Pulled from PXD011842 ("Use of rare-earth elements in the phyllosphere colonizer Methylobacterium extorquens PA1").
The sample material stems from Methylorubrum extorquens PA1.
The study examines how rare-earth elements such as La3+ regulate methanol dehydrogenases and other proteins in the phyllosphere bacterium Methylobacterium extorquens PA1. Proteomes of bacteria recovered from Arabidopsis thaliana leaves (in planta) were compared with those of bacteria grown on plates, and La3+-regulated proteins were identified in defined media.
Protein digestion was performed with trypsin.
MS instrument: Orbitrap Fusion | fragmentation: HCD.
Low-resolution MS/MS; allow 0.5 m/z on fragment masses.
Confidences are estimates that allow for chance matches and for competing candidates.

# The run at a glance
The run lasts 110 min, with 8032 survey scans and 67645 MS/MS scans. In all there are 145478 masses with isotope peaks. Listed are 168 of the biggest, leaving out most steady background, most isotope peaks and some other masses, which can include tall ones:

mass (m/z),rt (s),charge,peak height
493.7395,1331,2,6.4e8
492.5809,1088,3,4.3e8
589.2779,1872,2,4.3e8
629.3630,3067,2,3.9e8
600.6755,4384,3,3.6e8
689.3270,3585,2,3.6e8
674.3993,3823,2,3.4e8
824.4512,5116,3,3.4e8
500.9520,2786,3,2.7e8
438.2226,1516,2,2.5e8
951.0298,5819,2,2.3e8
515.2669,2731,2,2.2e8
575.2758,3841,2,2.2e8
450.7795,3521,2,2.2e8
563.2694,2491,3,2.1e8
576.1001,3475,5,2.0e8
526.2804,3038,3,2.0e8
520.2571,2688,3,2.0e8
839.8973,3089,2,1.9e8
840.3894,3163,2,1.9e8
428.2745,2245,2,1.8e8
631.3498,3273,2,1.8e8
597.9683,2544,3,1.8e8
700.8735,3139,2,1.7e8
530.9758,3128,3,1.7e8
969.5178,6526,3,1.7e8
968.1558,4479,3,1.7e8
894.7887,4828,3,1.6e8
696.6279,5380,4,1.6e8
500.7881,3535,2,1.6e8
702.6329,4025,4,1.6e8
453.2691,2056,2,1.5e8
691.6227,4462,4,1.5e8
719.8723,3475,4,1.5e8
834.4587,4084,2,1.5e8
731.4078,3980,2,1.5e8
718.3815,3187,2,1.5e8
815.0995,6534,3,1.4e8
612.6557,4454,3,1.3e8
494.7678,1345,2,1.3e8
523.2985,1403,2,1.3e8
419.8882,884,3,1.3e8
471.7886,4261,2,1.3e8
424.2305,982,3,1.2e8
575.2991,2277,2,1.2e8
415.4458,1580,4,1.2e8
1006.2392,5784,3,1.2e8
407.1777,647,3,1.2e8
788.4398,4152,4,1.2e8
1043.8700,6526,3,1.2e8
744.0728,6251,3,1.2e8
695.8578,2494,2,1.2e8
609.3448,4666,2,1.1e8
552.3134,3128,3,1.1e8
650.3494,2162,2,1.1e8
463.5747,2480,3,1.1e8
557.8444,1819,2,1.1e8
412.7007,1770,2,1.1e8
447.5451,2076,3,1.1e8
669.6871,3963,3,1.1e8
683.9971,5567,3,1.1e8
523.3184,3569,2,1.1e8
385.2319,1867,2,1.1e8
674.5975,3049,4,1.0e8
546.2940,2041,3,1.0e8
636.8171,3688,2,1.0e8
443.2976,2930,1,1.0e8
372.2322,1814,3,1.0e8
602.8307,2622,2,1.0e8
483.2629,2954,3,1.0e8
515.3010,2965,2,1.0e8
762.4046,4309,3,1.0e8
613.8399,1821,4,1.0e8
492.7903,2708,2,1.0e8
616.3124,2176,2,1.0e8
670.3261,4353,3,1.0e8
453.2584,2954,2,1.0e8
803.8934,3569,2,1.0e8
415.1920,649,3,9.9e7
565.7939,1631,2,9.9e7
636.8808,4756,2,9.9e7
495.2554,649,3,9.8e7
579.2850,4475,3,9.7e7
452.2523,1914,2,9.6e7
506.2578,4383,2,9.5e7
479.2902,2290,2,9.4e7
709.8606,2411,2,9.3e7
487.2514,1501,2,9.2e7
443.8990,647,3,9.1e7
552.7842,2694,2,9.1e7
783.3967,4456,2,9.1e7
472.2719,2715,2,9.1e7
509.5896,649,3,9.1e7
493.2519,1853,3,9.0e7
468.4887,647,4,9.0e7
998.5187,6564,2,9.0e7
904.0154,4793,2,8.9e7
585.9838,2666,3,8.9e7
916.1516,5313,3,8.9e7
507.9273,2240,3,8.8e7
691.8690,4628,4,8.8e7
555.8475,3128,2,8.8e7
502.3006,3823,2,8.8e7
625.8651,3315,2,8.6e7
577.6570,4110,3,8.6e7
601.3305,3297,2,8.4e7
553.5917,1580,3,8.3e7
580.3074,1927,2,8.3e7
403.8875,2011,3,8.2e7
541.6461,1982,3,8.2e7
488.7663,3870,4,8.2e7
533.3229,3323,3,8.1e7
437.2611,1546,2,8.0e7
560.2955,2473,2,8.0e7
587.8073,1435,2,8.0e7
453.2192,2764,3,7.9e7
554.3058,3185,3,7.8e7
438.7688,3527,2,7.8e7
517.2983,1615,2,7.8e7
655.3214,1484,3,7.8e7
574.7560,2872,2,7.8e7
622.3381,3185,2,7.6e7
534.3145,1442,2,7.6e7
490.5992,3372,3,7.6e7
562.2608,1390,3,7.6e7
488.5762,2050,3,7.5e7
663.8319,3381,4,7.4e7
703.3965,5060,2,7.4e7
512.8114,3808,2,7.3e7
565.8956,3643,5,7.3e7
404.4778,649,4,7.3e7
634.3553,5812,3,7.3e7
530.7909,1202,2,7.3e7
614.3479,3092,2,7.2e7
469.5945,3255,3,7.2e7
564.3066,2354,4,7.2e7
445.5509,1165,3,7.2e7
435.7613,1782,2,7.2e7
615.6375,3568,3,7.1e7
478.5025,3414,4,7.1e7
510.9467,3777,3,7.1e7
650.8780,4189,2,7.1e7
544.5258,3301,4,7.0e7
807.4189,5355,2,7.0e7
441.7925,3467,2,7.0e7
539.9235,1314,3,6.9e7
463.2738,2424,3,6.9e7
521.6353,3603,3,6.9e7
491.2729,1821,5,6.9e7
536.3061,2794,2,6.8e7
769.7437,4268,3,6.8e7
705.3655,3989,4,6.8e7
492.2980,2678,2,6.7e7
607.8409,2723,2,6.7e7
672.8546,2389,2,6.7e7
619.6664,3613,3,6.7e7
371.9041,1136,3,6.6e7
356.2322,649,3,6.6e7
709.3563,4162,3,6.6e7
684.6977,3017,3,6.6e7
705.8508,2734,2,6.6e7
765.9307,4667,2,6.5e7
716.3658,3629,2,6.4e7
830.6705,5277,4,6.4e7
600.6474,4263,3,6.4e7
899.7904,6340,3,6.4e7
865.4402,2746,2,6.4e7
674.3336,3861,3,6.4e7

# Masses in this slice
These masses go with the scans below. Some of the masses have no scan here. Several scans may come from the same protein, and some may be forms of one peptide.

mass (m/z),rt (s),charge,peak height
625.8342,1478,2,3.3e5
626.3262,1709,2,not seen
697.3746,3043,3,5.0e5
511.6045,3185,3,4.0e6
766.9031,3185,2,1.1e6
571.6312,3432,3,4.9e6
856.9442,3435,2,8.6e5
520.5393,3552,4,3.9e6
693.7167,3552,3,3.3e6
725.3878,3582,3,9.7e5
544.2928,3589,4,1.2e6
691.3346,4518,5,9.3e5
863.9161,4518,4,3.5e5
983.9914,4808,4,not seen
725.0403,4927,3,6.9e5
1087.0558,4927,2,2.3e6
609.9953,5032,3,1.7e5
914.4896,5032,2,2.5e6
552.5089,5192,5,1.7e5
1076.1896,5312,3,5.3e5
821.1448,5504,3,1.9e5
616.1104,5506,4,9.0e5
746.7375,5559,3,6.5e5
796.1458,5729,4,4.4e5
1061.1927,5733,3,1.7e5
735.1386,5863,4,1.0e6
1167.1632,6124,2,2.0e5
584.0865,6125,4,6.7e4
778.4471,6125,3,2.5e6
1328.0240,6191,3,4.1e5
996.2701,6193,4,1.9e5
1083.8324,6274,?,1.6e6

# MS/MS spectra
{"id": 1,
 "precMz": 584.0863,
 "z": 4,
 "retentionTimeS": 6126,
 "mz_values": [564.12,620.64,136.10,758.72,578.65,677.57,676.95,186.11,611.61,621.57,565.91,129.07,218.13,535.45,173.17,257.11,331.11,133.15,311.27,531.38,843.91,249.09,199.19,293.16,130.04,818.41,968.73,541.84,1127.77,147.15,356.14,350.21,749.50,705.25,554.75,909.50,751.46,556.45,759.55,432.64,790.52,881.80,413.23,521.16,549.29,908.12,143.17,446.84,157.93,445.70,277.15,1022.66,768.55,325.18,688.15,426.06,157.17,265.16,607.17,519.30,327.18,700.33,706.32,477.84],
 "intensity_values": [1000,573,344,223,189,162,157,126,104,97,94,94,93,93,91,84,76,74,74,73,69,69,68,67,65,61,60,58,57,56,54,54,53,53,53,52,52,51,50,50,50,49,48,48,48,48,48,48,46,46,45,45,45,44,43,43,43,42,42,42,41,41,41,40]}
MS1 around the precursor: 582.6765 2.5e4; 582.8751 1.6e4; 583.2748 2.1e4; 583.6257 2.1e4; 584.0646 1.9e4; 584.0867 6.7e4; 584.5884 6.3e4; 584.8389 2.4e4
Best hit: ANAVYEGIYLLGTSIARPLIAK (prob. 99%)
Source protein: Argininosuccinate synthase (argG, A0A1S1P3R3, Methylorubrum extorquens)
Peak identities: y1 +K = 147.15 | y2 +A = 218.13 | y3 +I = 331.11 | y7 = 768.55 | y9 +SI = 968.73 | y10^2 +T = 535.45 | y11^2 +G = 564.12 | y12^2 +L = 620.64 | y13^2 +L = 676.95 | y14^2 +Y = 758.72 | y17^2 +EGI = 908.12 | b2 +AN = 186.11 | b3 +A = 257.11 | b4 +V = 356.14 | b5 +Y = 519.30 | b7 +EG = 705.25 | b8 +I = 818.41 | y7-NH3 = 751.46 | y12-H2O^2 = 611.61 | y1-H2O or b3^2 = 129.07 | immonium Y = 136.10

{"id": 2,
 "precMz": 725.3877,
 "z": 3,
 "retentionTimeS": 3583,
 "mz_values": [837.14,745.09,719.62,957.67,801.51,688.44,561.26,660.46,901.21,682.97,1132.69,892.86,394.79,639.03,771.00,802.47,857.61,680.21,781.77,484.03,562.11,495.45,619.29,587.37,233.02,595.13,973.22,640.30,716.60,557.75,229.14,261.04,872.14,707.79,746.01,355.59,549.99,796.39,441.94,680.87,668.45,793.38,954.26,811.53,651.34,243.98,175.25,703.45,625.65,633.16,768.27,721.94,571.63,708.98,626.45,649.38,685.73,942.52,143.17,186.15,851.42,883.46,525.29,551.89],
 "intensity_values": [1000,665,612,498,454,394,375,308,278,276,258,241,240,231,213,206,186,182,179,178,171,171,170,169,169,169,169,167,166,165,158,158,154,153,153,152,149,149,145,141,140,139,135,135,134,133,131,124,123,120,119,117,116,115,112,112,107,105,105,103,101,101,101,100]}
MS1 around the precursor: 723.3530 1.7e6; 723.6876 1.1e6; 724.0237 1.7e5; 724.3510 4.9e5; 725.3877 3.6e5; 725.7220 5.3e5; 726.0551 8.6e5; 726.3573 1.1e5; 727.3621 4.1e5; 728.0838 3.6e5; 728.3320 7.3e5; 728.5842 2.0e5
Best hit: EMLQALIDKSQEKVTGEVR (prob. 99%)
Source protein: Argininosuccinate synthase (argG, A0A1S1P3R3, Methylorubrum extorquens)
Peak identities: y1 +R = 175.25 | y5 = 561.26 | y6 +V = 660.46 | y10 = 1132.69 | y12^2 +DK = 688.44 | y13^2 +I = 745.09 | y14^2 +L = 801.51 | y15^2 +A = 837.14 | y16^2 +Q = 901.21 | y17^2 +L = 957.67 | y17^3 = 639.03 | b2 +EM = 261.04 | b6-H2O = 668.45 | prec-H2O^3 = 719.62 | y5 isotope = 562.11

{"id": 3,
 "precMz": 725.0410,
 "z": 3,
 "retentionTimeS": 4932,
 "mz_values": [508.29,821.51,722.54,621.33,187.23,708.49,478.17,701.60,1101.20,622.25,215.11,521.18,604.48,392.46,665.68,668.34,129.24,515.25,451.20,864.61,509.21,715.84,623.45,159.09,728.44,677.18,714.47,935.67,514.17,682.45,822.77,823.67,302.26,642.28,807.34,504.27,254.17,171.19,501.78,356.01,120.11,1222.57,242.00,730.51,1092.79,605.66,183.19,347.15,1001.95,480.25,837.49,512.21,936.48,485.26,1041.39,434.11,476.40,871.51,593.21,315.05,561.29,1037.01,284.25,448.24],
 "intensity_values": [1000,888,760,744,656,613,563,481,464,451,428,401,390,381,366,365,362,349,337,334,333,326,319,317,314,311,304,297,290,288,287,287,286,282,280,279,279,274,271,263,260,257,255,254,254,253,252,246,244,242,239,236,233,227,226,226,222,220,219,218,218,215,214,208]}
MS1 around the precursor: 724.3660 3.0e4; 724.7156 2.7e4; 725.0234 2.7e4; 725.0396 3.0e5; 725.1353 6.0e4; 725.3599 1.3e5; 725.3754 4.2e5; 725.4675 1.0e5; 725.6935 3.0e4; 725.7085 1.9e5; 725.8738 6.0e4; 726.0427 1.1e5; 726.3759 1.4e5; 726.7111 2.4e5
Best hit: TLSPEEAPDTPTIVTIGFER (prob. 99%)
Source protein: Argininosuccinate synthase (argG, A0A1S1P3R3, Methylorubrum extorquens)
Peak identities: y3 +FER = 451.20 | y4 +G = 508.29 | y5 +I = 621.33 | y6 +T = 722.54 | y7 +V = 821.51 | y15^2 = 823.67 | y19^2 = 1037.01 | b2 +TL = 215.11 | b3 +S = 302.26 | b7 = 728.44 | b10 +PDT = 1041.39 | b10^2 = 521.18 | b13^2 +PTI = 677.18 | b18^2 = 935.67 | b3-H2O = 284.25 | b8-H2O = 807.34 | a2 = 187.23 | immonium F = 120.11 | y4 isotope = 509.21

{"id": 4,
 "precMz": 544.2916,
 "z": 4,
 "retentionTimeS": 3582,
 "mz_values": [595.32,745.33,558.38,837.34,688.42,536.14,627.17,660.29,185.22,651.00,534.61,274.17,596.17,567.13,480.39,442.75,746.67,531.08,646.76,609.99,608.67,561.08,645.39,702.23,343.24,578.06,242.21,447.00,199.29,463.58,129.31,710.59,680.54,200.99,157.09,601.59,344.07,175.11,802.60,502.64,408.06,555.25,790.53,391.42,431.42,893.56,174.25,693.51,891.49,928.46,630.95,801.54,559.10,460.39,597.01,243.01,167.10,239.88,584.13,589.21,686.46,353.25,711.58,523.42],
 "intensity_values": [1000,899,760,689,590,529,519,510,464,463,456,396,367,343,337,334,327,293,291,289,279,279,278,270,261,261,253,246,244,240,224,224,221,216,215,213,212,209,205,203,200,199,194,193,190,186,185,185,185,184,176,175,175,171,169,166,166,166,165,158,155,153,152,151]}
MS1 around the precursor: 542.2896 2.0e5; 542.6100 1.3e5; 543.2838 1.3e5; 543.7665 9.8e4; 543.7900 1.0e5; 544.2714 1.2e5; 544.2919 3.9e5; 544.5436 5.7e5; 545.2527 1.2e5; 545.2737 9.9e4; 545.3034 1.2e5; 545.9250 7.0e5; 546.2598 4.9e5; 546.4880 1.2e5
The same neutral mass as scan 2, at another charge and at about the same time. Shared peaks include scan 2's y1, y5, y6, y12^2, y13^2, y14^2 and y15^2.
Best hit: EMLQALIDKSQEKVTGEVR (prob. 99%)
Source protein: Argininosuccinate synthase (argG, A0A1S1P3R3, Methylorubrum extorquens)
Peak identities: y1 +R = 175.11 | y2 +V = 274.17 | y4 +GE = 460.39 | y5 +T = 561.08 | y6 +V = 660.29 | y9^2 +QEK = 523.42 | y10^2 +S = 567.13 | y11^2 +K = 630.95 | y12^2 +D = 688.42 | y13^2 +I = 745.33 | y14^2 +L = 801.54 | y14^3 = 534.61 | y15^2 +A = 837.34 | b6 = 686.46 | y1-H2O = 157.09 | b5-H2O = 555.25

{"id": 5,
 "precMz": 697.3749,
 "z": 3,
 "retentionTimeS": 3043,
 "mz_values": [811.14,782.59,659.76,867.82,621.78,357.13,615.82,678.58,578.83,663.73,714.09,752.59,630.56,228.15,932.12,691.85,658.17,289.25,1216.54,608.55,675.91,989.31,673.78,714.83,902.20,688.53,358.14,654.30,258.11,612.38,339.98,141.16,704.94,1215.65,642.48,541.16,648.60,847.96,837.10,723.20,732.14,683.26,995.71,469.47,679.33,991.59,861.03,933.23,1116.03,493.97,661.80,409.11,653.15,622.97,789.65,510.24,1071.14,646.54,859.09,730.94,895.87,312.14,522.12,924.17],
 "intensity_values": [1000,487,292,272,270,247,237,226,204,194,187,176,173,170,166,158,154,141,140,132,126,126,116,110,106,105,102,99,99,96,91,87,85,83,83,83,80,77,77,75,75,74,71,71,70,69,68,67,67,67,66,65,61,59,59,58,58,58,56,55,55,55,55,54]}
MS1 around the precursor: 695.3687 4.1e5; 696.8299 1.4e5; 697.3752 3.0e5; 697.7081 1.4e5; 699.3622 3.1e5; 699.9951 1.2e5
Best hit: LNELGHANGIGRLDLVENR (prob. 99%)
Source protein: Argininosuccinate synthase (argG, A0A1S1P3R3, Methylorubrum extorquens)
Peak identities: y2 +NR = 289.25 | y5 +LVE = 630.56 | y12^2 = 678.58 | y13^2 +A = 714.09 | y14^2 +H = 782.59 | y14^3 = 522.12 | y15^2 +G = 811.14 | y15^3 = 541.16 | y16^2 +L = 867.82 | y16^3 = 578.83 | y17^2 +E = 932.12 | y18^2 +N = 989.31 | y18^3 = 659.76 | b2 +LN = 228.15 | b3 +E = 357.13 | b13^2 = 673.78 | b14^2 +D = 730.94 | b16^2 +LV = 837.10 | y13-H2O^2 = 704.94 | y5-H2O or y11-H2O^2 = 612.38 | y11^2 or y17^3 = 621.78

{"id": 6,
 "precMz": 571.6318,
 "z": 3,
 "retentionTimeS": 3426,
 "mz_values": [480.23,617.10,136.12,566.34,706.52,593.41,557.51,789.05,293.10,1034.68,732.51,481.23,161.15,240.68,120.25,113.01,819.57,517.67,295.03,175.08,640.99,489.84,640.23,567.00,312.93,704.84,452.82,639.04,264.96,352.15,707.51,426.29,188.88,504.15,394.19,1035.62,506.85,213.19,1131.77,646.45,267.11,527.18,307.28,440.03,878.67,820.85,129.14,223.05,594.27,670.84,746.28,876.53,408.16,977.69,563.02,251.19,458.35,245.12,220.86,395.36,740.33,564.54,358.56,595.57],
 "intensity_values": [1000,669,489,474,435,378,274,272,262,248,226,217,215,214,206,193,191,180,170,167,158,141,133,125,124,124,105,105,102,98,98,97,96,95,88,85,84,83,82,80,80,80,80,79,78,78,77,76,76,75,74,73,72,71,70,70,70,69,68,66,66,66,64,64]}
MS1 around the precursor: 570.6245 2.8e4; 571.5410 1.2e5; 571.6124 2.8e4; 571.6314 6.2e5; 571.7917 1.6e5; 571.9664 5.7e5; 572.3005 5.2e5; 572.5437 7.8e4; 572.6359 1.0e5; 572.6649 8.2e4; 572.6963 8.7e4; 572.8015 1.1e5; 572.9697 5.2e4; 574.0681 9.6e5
Best hit: GMYETPGGTILLPAHR (prob. 99%)
Source protein: Argininosuccinate synthase (argG, A0A1S1P3R3, Methylorubrum extorquens)
Peak identities: y1 +R = 175.08 | y4 +PAH = 480.23 | y4^2 = 240.68 | y5 +L = 593.41 | y6 +L = 706.52 | y7 +I = 819.57 | y9 +GT = 977.69 | y10 +G = 1034.68 | y10^2 = 517.67 | y11 +P = 1131.77 | y11^2 = 566.34 | y12^2 +T = 617.10 | b3 +GMY = 352.15 | b10^2 = 504.15 | y11-H2O^2 = 557.51 | a2 = 161.15 | immonium Y = 136.12 | y5 isotope = 594.27 | y6 isotope = 707.51 | y10 isotope = 1035.62

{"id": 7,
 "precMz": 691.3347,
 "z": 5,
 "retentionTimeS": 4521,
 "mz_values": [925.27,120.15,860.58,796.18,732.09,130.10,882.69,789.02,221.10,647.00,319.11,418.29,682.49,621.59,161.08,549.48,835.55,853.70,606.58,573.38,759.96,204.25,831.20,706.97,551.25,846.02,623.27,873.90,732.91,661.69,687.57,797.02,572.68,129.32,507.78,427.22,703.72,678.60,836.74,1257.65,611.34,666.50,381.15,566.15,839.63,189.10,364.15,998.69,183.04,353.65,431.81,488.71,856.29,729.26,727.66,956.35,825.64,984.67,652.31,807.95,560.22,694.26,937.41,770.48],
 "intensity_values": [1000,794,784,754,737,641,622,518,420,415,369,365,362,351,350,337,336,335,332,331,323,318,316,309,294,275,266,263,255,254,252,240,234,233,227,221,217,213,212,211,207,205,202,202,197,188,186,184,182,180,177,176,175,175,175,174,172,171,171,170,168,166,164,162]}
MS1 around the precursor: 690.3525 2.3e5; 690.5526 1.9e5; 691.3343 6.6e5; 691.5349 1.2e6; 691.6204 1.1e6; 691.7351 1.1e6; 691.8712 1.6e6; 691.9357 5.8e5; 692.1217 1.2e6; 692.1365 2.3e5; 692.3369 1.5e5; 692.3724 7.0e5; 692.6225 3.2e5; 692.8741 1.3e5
Best hit: TSPHSLYDQDLVTFEEGAVAYDHRDAAGFIK (prob. 99%)
Source protein: Argininosuccinate synthase (argG, A0A1S1P3R3, Methylorubrum extorquens)
Peak identities: y3^2 +FIK = 204.25 | y6 +AAG = 606.58 | y9^2 +HRD = 507.78 | y11^2 +YD = 647.00 | y12^2 +A = 682.49 | y13^2 +V = 732.09 | y15^2 +GA = 796.18 | y16^2 +E = 860.58 | y17^2 +E = 925.27 | y18^2 +F = 998.69 | y21^3 +LVT = 770.48 | b2 +TS = 189.10 | b6 = 623.27 | b10^2 = 572.68 | b11 +L = 1257.65 | b13^2 +VT = 729.26 | a2 = 161.08 | immonium F = 120.15

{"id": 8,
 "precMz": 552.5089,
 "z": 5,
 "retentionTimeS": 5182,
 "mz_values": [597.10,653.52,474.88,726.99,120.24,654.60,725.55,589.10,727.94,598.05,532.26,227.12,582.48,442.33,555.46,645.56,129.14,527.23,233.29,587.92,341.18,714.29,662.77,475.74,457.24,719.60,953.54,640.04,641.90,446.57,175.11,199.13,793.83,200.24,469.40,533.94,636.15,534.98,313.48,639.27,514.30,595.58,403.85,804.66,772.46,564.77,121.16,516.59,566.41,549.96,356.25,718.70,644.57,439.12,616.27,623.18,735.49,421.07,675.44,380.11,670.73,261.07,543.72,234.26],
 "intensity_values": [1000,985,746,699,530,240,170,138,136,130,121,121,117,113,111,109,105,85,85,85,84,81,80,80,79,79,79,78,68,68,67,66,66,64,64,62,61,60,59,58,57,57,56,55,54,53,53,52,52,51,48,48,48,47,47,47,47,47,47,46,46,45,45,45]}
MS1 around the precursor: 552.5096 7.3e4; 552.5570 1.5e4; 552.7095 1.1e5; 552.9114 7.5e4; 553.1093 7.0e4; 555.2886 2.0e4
Best hit: KAELLGIKPENIFIEDLREEFVR (prob. 99%)
Source protein: Argininosuccinate synthase (argG, A0A1S1P3R3, Methylorubrum extorquens)
Peak identities: y1 +R = 175.11 | y7^2 = 474.88 | y10^2 +IED = 653.52 | y11^2 +F = 726.99 | b4 = 442.33 | b5 +L = 555.46 | b7 +GI = 725.55 | y8^2 or y4-H2O = 532.26 | y9^2 or b11^2 = 597.10 | immonium F = 120.24

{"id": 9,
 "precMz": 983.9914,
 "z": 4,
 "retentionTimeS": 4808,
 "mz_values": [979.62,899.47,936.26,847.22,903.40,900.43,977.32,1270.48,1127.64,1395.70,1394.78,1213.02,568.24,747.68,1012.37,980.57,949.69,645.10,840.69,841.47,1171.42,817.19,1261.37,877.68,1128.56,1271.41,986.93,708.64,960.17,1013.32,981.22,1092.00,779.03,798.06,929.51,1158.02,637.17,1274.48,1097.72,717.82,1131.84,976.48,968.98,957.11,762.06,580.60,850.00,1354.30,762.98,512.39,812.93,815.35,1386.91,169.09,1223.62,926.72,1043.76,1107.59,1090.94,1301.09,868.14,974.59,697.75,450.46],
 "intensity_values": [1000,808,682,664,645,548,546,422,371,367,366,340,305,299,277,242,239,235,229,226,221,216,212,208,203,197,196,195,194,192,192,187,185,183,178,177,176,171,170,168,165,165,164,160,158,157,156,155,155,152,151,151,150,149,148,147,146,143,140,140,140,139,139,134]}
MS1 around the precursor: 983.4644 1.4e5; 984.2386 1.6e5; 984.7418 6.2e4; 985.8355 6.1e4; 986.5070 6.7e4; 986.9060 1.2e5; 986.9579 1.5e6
Best hit: RGESPFSVDANLLHASSEGKVLEDPAVEVPDYVYSR (prob. 90%)
Source protein: Argininosuccinate synthase (argG, A0A1S1P3R3, Methylorubrum extorquens)
Peak identities: y7 = 899.47 | y7^2 = 450.46 | y9 +EV = 1127.64 | y12 +PAV = 1394.78 | y23^2 = 1274.48 | y23^3 = 850.00 | b13 = 1386.91 | b15^2 +HA = 798.06 | b18^2 +SSE = 949.69 | b21^2 +GKV = 1092.00 | b23^2 +LE = 1213.02 | b24^2 +D = 1270.48 | b24^3 = 847.22 | b26^2 +PA = 1354.30 | b26^3 = 903.40 | b27^3 +V = 936.26 | b29^3 +EV = 1012.37 | b19-H2O^2 = 968.98 | b24-H2O^2 = 1261.37 | y7 isotope = 900.43 | y9 isotope = 1128.56

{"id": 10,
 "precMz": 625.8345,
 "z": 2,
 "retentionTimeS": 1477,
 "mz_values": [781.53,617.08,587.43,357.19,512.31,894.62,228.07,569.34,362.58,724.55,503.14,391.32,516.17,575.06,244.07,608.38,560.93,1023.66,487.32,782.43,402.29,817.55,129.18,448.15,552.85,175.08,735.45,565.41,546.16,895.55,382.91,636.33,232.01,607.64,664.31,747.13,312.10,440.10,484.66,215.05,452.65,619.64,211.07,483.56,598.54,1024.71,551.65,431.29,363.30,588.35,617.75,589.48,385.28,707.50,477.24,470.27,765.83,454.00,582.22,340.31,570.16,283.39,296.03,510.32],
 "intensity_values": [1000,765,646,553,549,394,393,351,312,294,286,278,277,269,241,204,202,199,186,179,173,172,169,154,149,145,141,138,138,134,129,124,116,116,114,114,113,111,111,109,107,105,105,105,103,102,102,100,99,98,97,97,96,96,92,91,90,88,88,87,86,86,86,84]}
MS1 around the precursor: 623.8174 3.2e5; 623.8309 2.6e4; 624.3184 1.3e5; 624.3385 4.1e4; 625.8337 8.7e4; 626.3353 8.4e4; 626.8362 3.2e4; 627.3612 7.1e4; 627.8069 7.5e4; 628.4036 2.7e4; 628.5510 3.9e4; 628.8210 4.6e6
Relative to scan 5, the neutral mass is about 839.45 Da lighter. Recurring here: that scan's b2 and b3. Moved by the same mass, divided by the ion's charge: that scan's y14^2 to 362.58 (y7^2 here), y15^2 to 391.32 (y8^2 here), y17^2 to 512.31 (y10^2 here), y18^2 to 569.34 (y11^2 here).
Best hit: LNELGHANGIGR (prob. 99%)
Source protein: Argininosuccinate synthase (argG, A0A1S1P3R3, Methylorubrum extorquens)
Peak identities: y1 +R = 175.08 | y4 +GIG = 402.29 | y6 +AN = 587.43 | y7 +H = 724.55 | y7^2 = 362.58 | y8 +G = 781.53 | y8^2 = 391.32 | y9 +L = 894.62 | y10 +E = 1023.66 | y10^2 = 512.31 | y11^2 +N = 569.34 | b2 +LN = 228.07 | b3 +E = 357.19 | b4 +L = 470.27 | b6 +GH = 664.31 | b7 +A = 735.45 | y4-NH3 = 385.28 | b2-NH3 = 211.07 | b3-NH3 = 340.31 | b5-NH3 = 510.32 | y7-NH3 or a7 = 707.50 | prec-H2O^2 = 617.08 | y6 isotope = 588.35 | y8 isotope = 782.43 | y9 isotope = 895.55 | y10 isotope = 1024.71

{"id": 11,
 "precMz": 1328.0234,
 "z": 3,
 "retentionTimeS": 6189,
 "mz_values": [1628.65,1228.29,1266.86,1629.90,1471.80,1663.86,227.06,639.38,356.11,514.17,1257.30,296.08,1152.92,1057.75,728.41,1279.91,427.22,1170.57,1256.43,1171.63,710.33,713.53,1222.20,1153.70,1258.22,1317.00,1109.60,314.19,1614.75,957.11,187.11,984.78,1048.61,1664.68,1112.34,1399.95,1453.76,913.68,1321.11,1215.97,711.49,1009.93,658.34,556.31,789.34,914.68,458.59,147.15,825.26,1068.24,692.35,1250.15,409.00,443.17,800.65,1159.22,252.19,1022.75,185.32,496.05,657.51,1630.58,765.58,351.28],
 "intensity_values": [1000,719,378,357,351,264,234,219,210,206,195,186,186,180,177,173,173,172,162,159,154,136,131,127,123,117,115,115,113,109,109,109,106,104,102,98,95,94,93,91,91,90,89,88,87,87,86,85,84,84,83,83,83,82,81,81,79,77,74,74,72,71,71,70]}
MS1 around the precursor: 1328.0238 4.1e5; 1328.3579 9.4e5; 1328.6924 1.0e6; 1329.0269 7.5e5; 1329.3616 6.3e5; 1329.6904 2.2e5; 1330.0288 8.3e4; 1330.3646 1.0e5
Best hit: TLSPEEAPDTPTIVTIGFERGDAVSIDGEALSPATLLAK (prob. 90%)
Source protein: Argininosuccinate synthase (argG, A0A1S1P3R3, Methylorubrum extorquens)
Peak identities: y1 +K = 147.15 | y7 = 713.53 | y8 +S = 800.65 | y9 +L = 913.68 | y10 +A = 984.78 | y12 +GE = 1170.57 | y23^2 = 1159.22 | y24^2 +I = 1215.97 | y33^2 = 1663.86 | y33^3 = 1109.60 | b6 = 657.51 | b7 +A = 728.41 | b8 +P = 825.26 | y3-NH3 = 314.19 | b6-H2O = 639.38 | b7-H2O = 710.33 | a2 = 187.11 | b7-H2O isotope = 711.49 | y12 isotope = 1171.63

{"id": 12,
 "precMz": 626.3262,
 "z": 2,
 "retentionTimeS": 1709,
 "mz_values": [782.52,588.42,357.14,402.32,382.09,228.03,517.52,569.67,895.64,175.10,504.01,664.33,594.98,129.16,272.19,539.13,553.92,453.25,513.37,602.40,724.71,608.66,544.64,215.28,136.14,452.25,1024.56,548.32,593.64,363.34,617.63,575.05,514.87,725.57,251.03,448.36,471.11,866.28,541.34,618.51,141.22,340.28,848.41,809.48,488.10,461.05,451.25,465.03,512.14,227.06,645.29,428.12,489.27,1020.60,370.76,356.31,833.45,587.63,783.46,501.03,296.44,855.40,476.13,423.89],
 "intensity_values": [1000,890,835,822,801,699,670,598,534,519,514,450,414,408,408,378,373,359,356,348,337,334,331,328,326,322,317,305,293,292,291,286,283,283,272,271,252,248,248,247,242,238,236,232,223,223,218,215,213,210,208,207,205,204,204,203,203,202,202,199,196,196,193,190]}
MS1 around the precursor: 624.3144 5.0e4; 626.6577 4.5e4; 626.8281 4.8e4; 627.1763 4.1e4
Relative to scan 10, this peptide measures about 0.98 Da heavier. Shared peaks include that scan's b2, b3, b6, y1 and y4.
Best hit: LNELGHAN(+0.98)GIGR (prob. 98%)
Source protein: Argininosuccinate synthase (argG, A0A1S1P3R3, Methylorubrum extorquens)
Peak identities: y1 +R = 175.10 | y4 +GIG = 402.32 | y5 +N(+0.98) = 517.52 | y6 +A = 588.42 | y7^2 +H = 363.34 | y8 +G = 782.52 | y9 +L = 895.64 | y9^2 = 448.36 | y10 +E = 1024.56 | b2 +LN = 228.03 | b3 +E = 357.14 | b6 +LGH = 664.33 | b10 = 1020.60 | b3-NH3 = 340.28 | b4-H2O = 452.25 | b4-NH3 = 453.25 | b8-NH3 = 833.45 | prec-H2O^2 = 617.63 | y8 isotope = 783.46

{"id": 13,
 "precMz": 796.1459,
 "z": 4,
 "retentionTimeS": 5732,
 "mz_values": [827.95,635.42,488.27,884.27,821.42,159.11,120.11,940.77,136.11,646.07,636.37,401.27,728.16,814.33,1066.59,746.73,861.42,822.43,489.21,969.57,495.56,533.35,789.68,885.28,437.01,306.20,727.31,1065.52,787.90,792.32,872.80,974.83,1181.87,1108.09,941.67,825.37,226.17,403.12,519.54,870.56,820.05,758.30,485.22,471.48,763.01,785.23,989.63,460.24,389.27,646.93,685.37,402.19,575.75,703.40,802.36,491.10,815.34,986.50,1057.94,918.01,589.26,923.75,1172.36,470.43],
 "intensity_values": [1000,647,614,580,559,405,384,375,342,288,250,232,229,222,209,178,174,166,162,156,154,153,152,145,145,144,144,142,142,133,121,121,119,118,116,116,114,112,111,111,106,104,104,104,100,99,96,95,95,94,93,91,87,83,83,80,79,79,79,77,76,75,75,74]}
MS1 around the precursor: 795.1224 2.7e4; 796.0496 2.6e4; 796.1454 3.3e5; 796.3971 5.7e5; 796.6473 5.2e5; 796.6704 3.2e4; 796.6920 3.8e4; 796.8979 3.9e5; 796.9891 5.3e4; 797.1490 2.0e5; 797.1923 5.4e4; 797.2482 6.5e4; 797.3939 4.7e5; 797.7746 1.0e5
Best hit: GAAHLKDQLMPQYAELIYNGFWFSPER (prob. 90%)
Source protein: Argininosuccinate synthase (argG, A0A1S1P3R3, Methylorubrum extorquens)
Peak identities: y3 +PER = 401.27 | y4 +S = 488.27 | y5 +F = 635.42 | b10 = 1065.52 | b10^2 = 533.35 | b12^2 +PQ = 646.07 | b13^2 +Y = 727.31 | b14^2 +A = 763.01 | b16^2 +EL = 884.27 | b17^2 +I = 940.77 | y6 or b8 = 821.42 | immonium F = 120.11 | immonium Y = 136.11 | immonium W = 159.11 | y4 isotope = 489.21 | y5 isotope = 636.37

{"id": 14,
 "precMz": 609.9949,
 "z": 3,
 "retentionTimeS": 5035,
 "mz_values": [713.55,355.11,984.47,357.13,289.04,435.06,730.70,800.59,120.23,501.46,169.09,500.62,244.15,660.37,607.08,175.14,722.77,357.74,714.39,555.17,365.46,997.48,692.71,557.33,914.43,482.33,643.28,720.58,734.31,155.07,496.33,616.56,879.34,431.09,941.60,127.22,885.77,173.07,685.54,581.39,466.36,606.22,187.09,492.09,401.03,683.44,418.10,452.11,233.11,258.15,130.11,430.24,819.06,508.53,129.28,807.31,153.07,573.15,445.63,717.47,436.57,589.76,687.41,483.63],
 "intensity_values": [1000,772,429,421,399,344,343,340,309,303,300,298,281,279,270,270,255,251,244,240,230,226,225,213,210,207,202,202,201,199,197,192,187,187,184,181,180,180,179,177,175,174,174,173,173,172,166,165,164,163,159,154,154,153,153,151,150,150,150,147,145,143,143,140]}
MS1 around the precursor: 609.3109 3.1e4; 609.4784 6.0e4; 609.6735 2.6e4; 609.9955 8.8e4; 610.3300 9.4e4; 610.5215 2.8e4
Relative to scan 11, the neutral mass is about 2154.09 Da lighter. The peaks in common include scan 11's y7, y8 and y10.
Best hit: GDAVSIDGEALSPATLLAK (prob. 99%)
Source protein: Argininosuccinate synthase (argG, A0A1S1P3R3, Methylorubrum extorquens)
Peak identities: y6 = 616.56 | y7 +P = 713.55 | y8 +S = 800.59 | y8^2 = 401.03 | y10 +AL = 984.47 | y11^2 +E = 557.33 | y13^2 +DG = 643.28 | b2 +GD = 173.07 | b3 +A = 244.15 | b5 +VS = 430.24 | b13^2 = 607.08 | y1-NH3 = 130.11 | b2-H2O = 155.07 | y7 isotope = 714.39

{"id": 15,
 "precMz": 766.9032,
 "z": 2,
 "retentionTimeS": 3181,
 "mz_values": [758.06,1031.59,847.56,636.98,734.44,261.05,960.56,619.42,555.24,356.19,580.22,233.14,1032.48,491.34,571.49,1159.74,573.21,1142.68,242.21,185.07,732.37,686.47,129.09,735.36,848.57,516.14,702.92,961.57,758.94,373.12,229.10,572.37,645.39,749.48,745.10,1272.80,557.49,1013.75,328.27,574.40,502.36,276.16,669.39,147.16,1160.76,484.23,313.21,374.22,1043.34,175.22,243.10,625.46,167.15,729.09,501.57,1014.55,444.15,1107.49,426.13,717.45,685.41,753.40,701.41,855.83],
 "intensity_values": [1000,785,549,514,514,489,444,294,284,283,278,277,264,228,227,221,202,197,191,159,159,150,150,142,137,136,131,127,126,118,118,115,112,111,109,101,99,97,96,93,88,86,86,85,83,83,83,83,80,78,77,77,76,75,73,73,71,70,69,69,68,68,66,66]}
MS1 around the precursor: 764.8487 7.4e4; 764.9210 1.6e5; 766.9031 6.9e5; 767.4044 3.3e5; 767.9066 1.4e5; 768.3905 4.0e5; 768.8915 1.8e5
Relative to scan 2, the neutral mass is about 641.35 Da lighter. Shared peaks include scan 2's b2. Shifted by that mass, divided by the ion's charge: scan 2's y10 to 491.34 (y4 here), y17^2 to 636.98 (y11^2 here).
Best hit: EMLQALIDKSQEK (prob. 99%)
Source protein: Argininosuccinate synthase (argG, A0A1S1P3R3, Methylorubrum extorquens)
Peak identities: y1 +K = 147.16 | y2 +E = 276.16 | y4 +SQ = 491.34 | y5 +K = 619.42 | y6 +D = 734.44 | y7 +I = 847.56 | y8 +L = 960.56 | y9 +A = 1031.59 | y10 +Q = 1159.74 | y11 +L = 1272.80 | y11^2 = 636.98 | b2 +EM = 261.05 | b3 +L = 374.22 | b4 +Q = 502.36 | b5 +A = 573.21 | b6 +L = 686.47 | y1-H2O = 129.09 | y6-NH3 = 717.45 | y10-NH3 = 1142.68 | y10-H2O^2 = 571.49 | b3-H2O = 356.19 | b4-H2O = 484.23 | b5-H2O = 555.24 | b6-NH3 = 669.39 | a2 = 233.14 | prec-H2O^2 = 758.06 | b5 isotope = 574.40 | y6 isotope = 735.36 | y7 isotope = 848.57 | y8 isotope = 961.57 | y9 isotope = 1032.48 | y10 isotope = 1160.76

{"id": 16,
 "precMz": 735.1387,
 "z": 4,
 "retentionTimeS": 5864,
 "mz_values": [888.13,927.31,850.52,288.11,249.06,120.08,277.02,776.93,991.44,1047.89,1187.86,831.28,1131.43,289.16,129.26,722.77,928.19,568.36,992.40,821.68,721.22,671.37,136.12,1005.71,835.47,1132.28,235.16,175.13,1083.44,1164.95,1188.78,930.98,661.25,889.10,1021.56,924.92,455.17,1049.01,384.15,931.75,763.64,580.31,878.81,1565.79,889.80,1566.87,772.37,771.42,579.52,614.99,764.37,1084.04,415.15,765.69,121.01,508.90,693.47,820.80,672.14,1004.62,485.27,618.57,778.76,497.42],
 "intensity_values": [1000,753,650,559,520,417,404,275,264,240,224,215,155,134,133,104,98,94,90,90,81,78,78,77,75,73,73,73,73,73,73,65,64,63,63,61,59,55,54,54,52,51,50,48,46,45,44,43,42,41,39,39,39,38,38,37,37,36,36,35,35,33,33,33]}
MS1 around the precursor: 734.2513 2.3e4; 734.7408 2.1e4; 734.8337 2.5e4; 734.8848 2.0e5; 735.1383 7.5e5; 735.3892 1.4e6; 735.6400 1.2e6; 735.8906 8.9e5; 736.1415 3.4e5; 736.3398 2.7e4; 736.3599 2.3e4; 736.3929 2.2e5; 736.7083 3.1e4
Best hit: FELGYYALKPDVTVIAPWREWDLR (prob. 99%)
Source protein: Argininosuccinate synthase (argG, A0A1S1P3R3, Methylorubrum extorquens)
Peak identities: y1 +R = 175.13 | y2 +L = 288.11 | y8^2 = 579.52 | y9^2 +A = 614.99 | y10^2 +I = 671.37 | y11^2 +V = 721.22 | y12^2 +T = 771.42 | y15^2 +PDV = 927.31 | y15^3 = 618.57 | y16^2 +K = 991.44 | y16^3 = 661.25 | y17^2 +L = 1047.89 | y18^2 +A = 1083.44 | y18^3 = 722.77 | y19^2 +Y = 1164.95 | y19^3 = 776.93 | y20^3 +Y = 831.28 | y21^3 +G = 850.52 | y22^3 +L = 888.13 | b2 +FE = 277.02 | a2 = 249.06 | immonium F = 120.08 | immonium Y = 136.12

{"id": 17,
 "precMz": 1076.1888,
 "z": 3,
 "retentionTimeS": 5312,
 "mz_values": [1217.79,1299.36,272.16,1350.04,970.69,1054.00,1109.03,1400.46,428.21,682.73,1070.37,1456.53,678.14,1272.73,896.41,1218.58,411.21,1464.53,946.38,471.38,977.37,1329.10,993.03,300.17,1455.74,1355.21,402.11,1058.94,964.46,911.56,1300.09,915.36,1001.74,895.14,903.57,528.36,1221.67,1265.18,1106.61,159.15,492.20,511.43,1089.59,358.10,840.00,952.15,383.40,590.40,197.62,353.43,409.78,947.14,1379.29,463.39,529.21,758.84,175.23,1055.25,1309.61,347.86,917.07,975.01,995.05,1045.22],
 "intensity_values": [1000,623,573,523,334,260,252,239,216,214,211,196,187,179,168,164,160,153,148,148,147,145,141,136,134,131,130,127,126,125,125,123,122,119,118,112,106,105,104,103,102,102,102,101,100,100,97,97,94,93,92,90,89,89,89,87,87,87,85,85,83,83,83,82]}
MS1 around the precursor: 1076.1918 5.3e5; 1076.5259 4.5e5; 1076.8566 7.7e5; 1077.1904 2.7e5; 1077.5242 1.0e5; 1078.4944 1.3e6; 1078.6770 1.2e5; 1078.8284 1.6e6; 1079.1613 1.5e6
Best hit: WLQTTYGC(+57.02)EVVTFTADLGQGEELEPARR (prob. 90%)
Source protein: Argininosuccinate synthase (argG, A0A1S1P3R3, Methylorubrum extorquens)
Peak identities: y1 +R = 175.23 | y3 +AR = 402.11 | y12^2 = 678.14 | y16^2 = 895.14 | y18^2 +VT = 995.05 | y20^2 +EV = 1109.03 | y22^2 +GC(+57.02) = 1217.79 | y23^2 +Y = 1299.36 | y24^2 +T = 1350.04 | y25^2 +T = 1400.46 | y26^2 +Q = 1464.53 | b2 +WL = 300.17 | b3 +Q = 428.21 | b23^2 = 1300.09 | y26-H2O^3 = 970.69 | b3-NH3 = 411.21 | a2 = 272.16 | a11 = 1309.61 | prec-H2O^3 = 1070.37 | immonium W = 159.15

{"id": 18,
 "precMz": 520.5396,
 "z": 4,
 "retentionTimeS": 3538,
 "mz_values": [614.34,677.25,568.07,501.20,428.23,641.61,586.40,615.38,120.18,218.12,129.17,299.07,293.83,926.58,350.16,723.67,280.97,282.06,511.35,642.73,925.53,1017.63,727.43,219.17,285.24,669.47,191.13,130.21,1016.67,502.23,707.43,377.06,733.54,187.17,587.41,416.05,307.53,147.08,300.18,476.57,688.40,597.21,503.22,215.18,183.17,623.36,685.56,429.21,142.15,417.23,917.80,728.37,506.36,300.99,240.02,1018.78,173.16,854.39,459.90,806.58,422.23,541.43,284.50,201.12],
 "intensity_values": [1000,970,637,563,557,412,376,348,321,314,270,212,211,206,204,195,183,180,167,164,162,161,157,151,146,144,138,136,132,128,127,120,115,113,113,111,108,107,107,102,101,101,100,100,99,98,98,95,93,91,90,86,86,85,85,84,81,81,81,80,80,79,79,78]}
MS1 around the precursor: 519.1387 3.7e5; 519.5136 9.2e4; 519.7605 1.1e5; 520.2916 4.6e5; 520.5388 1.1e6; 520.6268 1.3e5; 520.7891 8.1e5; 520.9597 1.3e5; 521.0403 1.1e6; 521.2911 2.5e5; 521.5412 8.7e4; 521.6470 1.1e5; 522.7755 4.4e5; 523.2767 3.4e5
Best hit: SREQLIAFAEQHQIPIAK (prob. 99%)
Source protein: Argininosuccinate synthase (argG, A0A1S1P3R3, Methylorubrum extorquens)
Peak identities: y1 +K = 147.08 | y2 +A = 218.12 | y4 +PI = 428.23 | y5 +I = 541.43 | y6 +Q = 669.47 | y7 +H = 806.58 | y10^2 +AEQ = 568.07 | y11^2 +F = 641.61 | y12^2 +A = 677.25 | y13^2 +I = 733.54 | b3^2 +SRE = 187.17 | b4 +Q = 501.20 | b5 +L = 614.34 | b6 +I = 727.43 | b9 +AFA = 1016.67 | y2-NH3 = 201.12 | immonium F = 120.18 | y4 isotope = 429.21 | b4 isotope = 502.23 | b5 isotope = 615.38 | b6 isotope = 728.37

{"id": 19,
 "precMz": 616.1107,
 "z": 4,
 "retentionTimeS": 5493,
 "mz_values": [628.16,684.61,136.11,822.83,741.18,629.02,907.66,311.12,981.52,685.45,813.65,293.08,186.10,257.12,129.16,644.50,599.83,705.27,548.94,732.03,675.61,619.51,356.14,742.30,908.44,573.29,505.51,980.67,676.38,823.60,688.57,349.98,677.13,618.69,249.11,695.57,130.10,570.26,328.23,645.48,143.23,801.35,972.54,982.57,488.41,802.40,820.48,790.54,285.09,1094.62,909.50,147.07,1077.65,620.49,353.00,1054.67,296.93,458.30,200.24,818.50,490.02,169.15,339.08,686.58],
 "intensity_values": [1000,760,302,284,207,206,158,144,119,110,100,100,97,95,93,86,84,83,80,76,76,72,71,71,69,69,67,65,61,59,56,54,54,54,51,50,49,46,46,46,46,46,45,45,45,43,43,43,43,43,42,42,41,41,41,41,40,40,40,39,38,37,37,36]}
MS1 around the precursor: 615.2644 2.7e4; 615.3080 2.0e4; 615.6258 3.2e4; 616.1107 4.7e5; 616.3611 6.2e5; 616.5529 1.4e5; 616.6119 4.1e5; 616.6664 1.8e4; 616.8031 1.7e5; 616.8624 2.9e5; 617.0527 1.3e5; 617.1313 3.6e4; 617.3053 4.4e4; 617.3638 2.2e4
Against scan 1, the neutral mass is about 128.10 Da heavier. Shared peaks include scan 1's b2, b3, b4, b7, b8 and y1. Shifted by that mass, divided by the ion's charge: scan 1's y11^2 to 628.16 (y12^2 here), y12^2 to 684.61 (y13^2 here), y13^2 to 741.18 (y14^2 here), y14^2 to 822.83 (y15^2 here).
Best hit: ANAVYEGIYLLGTSIARPLIAKK (prob. 99%)
Source protein: Argininosuccinate synthase (argG, A0A1S1P3R3, Methylorubrum extorquens)
Peak identities: y1 +K = 147.07 | y12^2 = 628.16 | y13^2 +L = 684.61 | y14^2 +L = 741.18 | y15^2 +Y = 822.83 | y17^2 +GI = 907.66 | b2 +AN = 186.10 | b3 +A = 257.12 | b4 +V = 356.14 | b7 +YEG = 705.27 | b8 +I = 818.50 | b9 +Y = 981.52 | y15-H2O^2 = 813.65 | b2-NH3 = 169.15 | b8-NH3 = 801.35 | y1-H2O or b3^2 = 129.16 | immonium Y = 136.11 | b9 isotope = 982.57

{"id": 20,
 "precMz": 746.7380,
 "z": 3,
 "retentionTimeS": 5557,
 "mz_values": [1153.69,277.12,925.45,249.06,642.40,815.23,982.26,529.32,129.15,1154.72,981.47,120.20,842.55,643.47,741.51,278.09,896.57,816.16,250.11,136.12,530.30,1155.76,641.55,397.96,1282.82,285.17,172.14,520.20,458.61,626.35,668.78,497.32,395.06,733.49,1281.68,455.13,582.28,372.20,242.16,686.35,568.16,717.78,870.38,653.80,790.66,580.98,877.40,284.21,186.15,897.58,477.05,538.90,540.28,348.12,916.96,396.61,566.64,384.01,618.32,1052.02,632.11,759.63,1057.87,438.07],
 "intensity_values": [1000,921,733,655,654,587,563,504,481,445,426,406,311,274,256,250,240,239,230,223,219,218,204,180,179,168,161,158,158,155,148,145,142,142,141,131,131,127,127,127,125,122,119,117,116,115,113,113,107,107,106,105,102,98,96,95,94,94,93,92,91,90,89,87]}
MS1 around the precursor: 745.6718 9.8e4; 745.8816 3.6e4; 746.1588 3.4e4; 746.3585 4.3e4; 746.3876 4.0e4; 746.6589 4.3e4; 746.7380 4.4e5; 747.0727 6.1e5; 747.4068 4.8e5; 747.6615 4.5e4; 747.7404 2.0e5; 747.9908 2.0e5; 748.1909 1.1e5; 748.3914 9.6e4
Compared with scan 16, this peptide measures about 699.33 Da lighter. The peaks in common include scan 16's b2. Shifted by that mass, divided by the ion's charge: that scan's y16^2 to 641.55 (y11^2 here), y18^2 to 733.49 (y13^2 here), y19^2 to 815.23 (y14^2 here).
Best hit: FELGYYALKPDVTVIAPWR (prob. 99%)
Source protein: Argininosuccinate synthase (argG, A0A1S1P3R3, Methylorubrum extorquens)
Peak identities: y4 = 529.32 | y5 +I = 642.40 | y6 +V = 741.51 | y7 +T = 842.55 | y10 +PDV = 1153.69 | y11 +K = 1281.68 | y11^2 = 641.55 | y13^2 +AL = 733.49 | y14^2 +Y = 815.23 | y15^2 +Y = 896.57 | y16^2 +G = 925.45 | y17^2 +L = 981.47 | b2 +FE = 277.12 | b3-H2O = 372.20 | a2 = 249.06 | immonium F = 120.20 | immonium Y = 136.12 | y4 isotope = 530.30 | y5 isotope = 643.47 | y10 isotope = 1154.72

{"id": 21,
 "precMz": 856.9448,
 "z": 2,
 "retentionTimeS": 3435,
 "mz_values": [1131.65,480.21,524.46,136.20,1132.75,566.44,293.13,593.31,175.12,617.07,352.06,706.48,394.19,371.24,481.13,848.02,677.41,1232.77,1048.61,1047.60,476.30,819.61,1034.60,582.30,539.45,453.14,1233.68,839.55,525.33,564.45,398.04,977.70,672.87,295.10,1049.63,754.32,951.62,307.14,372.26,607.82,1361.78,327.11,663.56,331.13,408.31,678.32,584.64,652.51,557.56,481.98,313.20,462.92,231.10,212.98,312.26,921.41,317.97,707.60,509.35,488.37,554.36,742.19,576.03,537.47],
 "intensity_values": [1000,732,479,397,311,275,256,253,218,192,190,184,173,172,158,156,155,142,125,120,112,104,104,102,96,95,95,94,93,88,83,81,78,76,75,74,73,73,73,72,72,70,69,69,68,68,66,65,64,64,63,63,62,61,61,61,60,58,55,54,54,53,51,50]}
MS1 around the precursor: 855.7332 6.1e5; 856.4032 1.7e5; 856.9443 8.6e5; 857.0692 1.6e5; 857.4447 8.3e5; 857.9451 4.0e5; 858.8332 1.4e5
Same neutral mass as scan 6, at another charge and at about the same time. Recurring here: that scan's y5, y6, y7, y9, y10, y11, y11^2 and y12^2.
Best hit: GMYETPGGTILLPAHR (prob. 99%)
Source protein: Argininosuccinate synthase (argG, A0A1S1P3R3, Methylorubrum extorquens)
Peak identities: y1 +R = 175.12 | y2 +H = 312.26 | y4 +PA = 480.21 | y5 +L = 593.31 | y6 +L = 706.48 | y7 +I = 819.61 | y9 +GT = 977.70 | y10 +G = 1034.60 | y11 +P = 1131.65 | y11^2 = 566.44 | y12 +T = 1232.77 | y12^2 = 617.07 | y13 +E = 1361.78 | b3 +GMY = 352.06 | b5 +ET = 582.30 | y2-NH3 = 295.10 | a4 = 453.14 | a5 = 554.36 | prec-H2O^2 = 848.02 | immonium Y = 136.20 | y6 isotope = 707.60 | y11 isotope = 1132.75

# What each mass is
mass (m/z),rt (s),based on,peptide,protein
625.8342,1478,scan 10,LNELGHANGIGR,argG
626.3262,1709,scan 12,LNELGHAN(+0.98)GIGR,argG
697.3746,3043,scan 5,LNELGHANGIGRLDLVENR,argG
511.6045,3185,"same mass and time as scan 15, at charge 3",EMLQALIDKSQEK,argG
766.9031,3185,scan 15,EMLQALIDKSQEK,argG
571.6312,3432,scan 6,GMYETPGGTILLPAHR,argG
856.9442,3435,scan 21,GMYETPGGTILLPAHR,argG
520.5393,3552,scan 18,SREQLIAFAEQHQIPIAK,argG
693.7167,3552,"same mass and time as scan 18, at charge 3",SREQLIAFAEQHQIPIAK,argG
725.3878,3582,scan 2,EMLQALIDKSQEKVTGEVR,argG
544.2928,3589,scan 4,EMLQALIDKSQEKVTGEVR,argG
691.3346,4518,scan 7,TSPHSLYDQDLVTFEEGAVAYDHRDAAGFIK,argG
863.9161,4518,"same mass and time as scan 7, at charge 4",TSPHSLYDQDLVTFEEGAVAYDHRDAAGFIK,argG
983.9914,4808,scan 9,RGESPFSVDANLLHASSEGKVLEDPAVEVPDYVYSR,argG
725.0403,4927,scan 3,TLSPEEAPDTPTIVTIGFER,argG
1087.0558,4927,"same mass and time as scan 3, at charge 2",TLSPEEAPDTPTIVTIGFER,argG
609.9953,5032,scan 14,GDAVSIDGEALSPATLLAK,argG
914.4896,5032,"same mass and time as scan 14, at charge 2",GDAVSIDGEALSPATLLAK,argG
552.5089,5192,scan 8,KAELLGIKPENIFIEDLREEFVR,argG
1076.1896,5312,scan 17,WLQTTYGC(+57.02)EVVTFTADLGQGEELEPARR,argG
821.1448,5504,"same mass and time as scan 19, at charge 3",ANAVYEGIYLLGTSIARPLIAKK,argG
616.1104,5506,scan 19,ANAVYEGIYLLGTSIARPLIAKK,argG
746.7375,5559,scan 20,FELGYYALKPDVTVIAPWR,argG
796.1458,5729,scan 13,GAAHLKDQLMPQYAELIYNGFWFSPER,argG
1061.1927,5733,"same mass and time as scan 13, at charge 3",GAAHLKDQLMPQYAELIYNGFWFSPER,argG
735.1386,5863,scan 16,FELGYYALKPDVTVIAPWREWDLR,argG
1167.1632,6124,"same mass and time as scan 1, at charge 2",ANAVYEGIYLLGTSIARPLIAK,argG
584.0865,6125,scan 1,ANAVYEGIYLLGTSIARPLIAK,argG
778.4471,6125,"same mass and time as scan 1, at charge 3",ANAVYEGIYLLGTSIARPLIAK,argG
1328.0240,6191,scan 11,TLSPEEAPDTPTIVTIGFERGDAVSIDGEALSPATLLAK,argG
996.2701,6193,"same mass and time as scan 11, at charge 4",TLSPEEAPDTPTIVTIGFERGDAVSIDGEALSPATLLAK,argG
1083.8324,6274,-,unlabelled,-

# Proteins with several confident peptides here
- Scans 1, 2, 3, 4, 5, 6, 7, 8, 9, 10, 11, 12, 13, 14, 15, 16, 17, 18, 19, 20 and 21: 18 peptides of Argininosuccinate synthase (argG, A0A1S1P3R3, Methylorubrum extorquens). These scans cover residues 29-79, 88-110, 137-178, 181-274, 282-297, 307-352 and 366-396 of its 413 residues.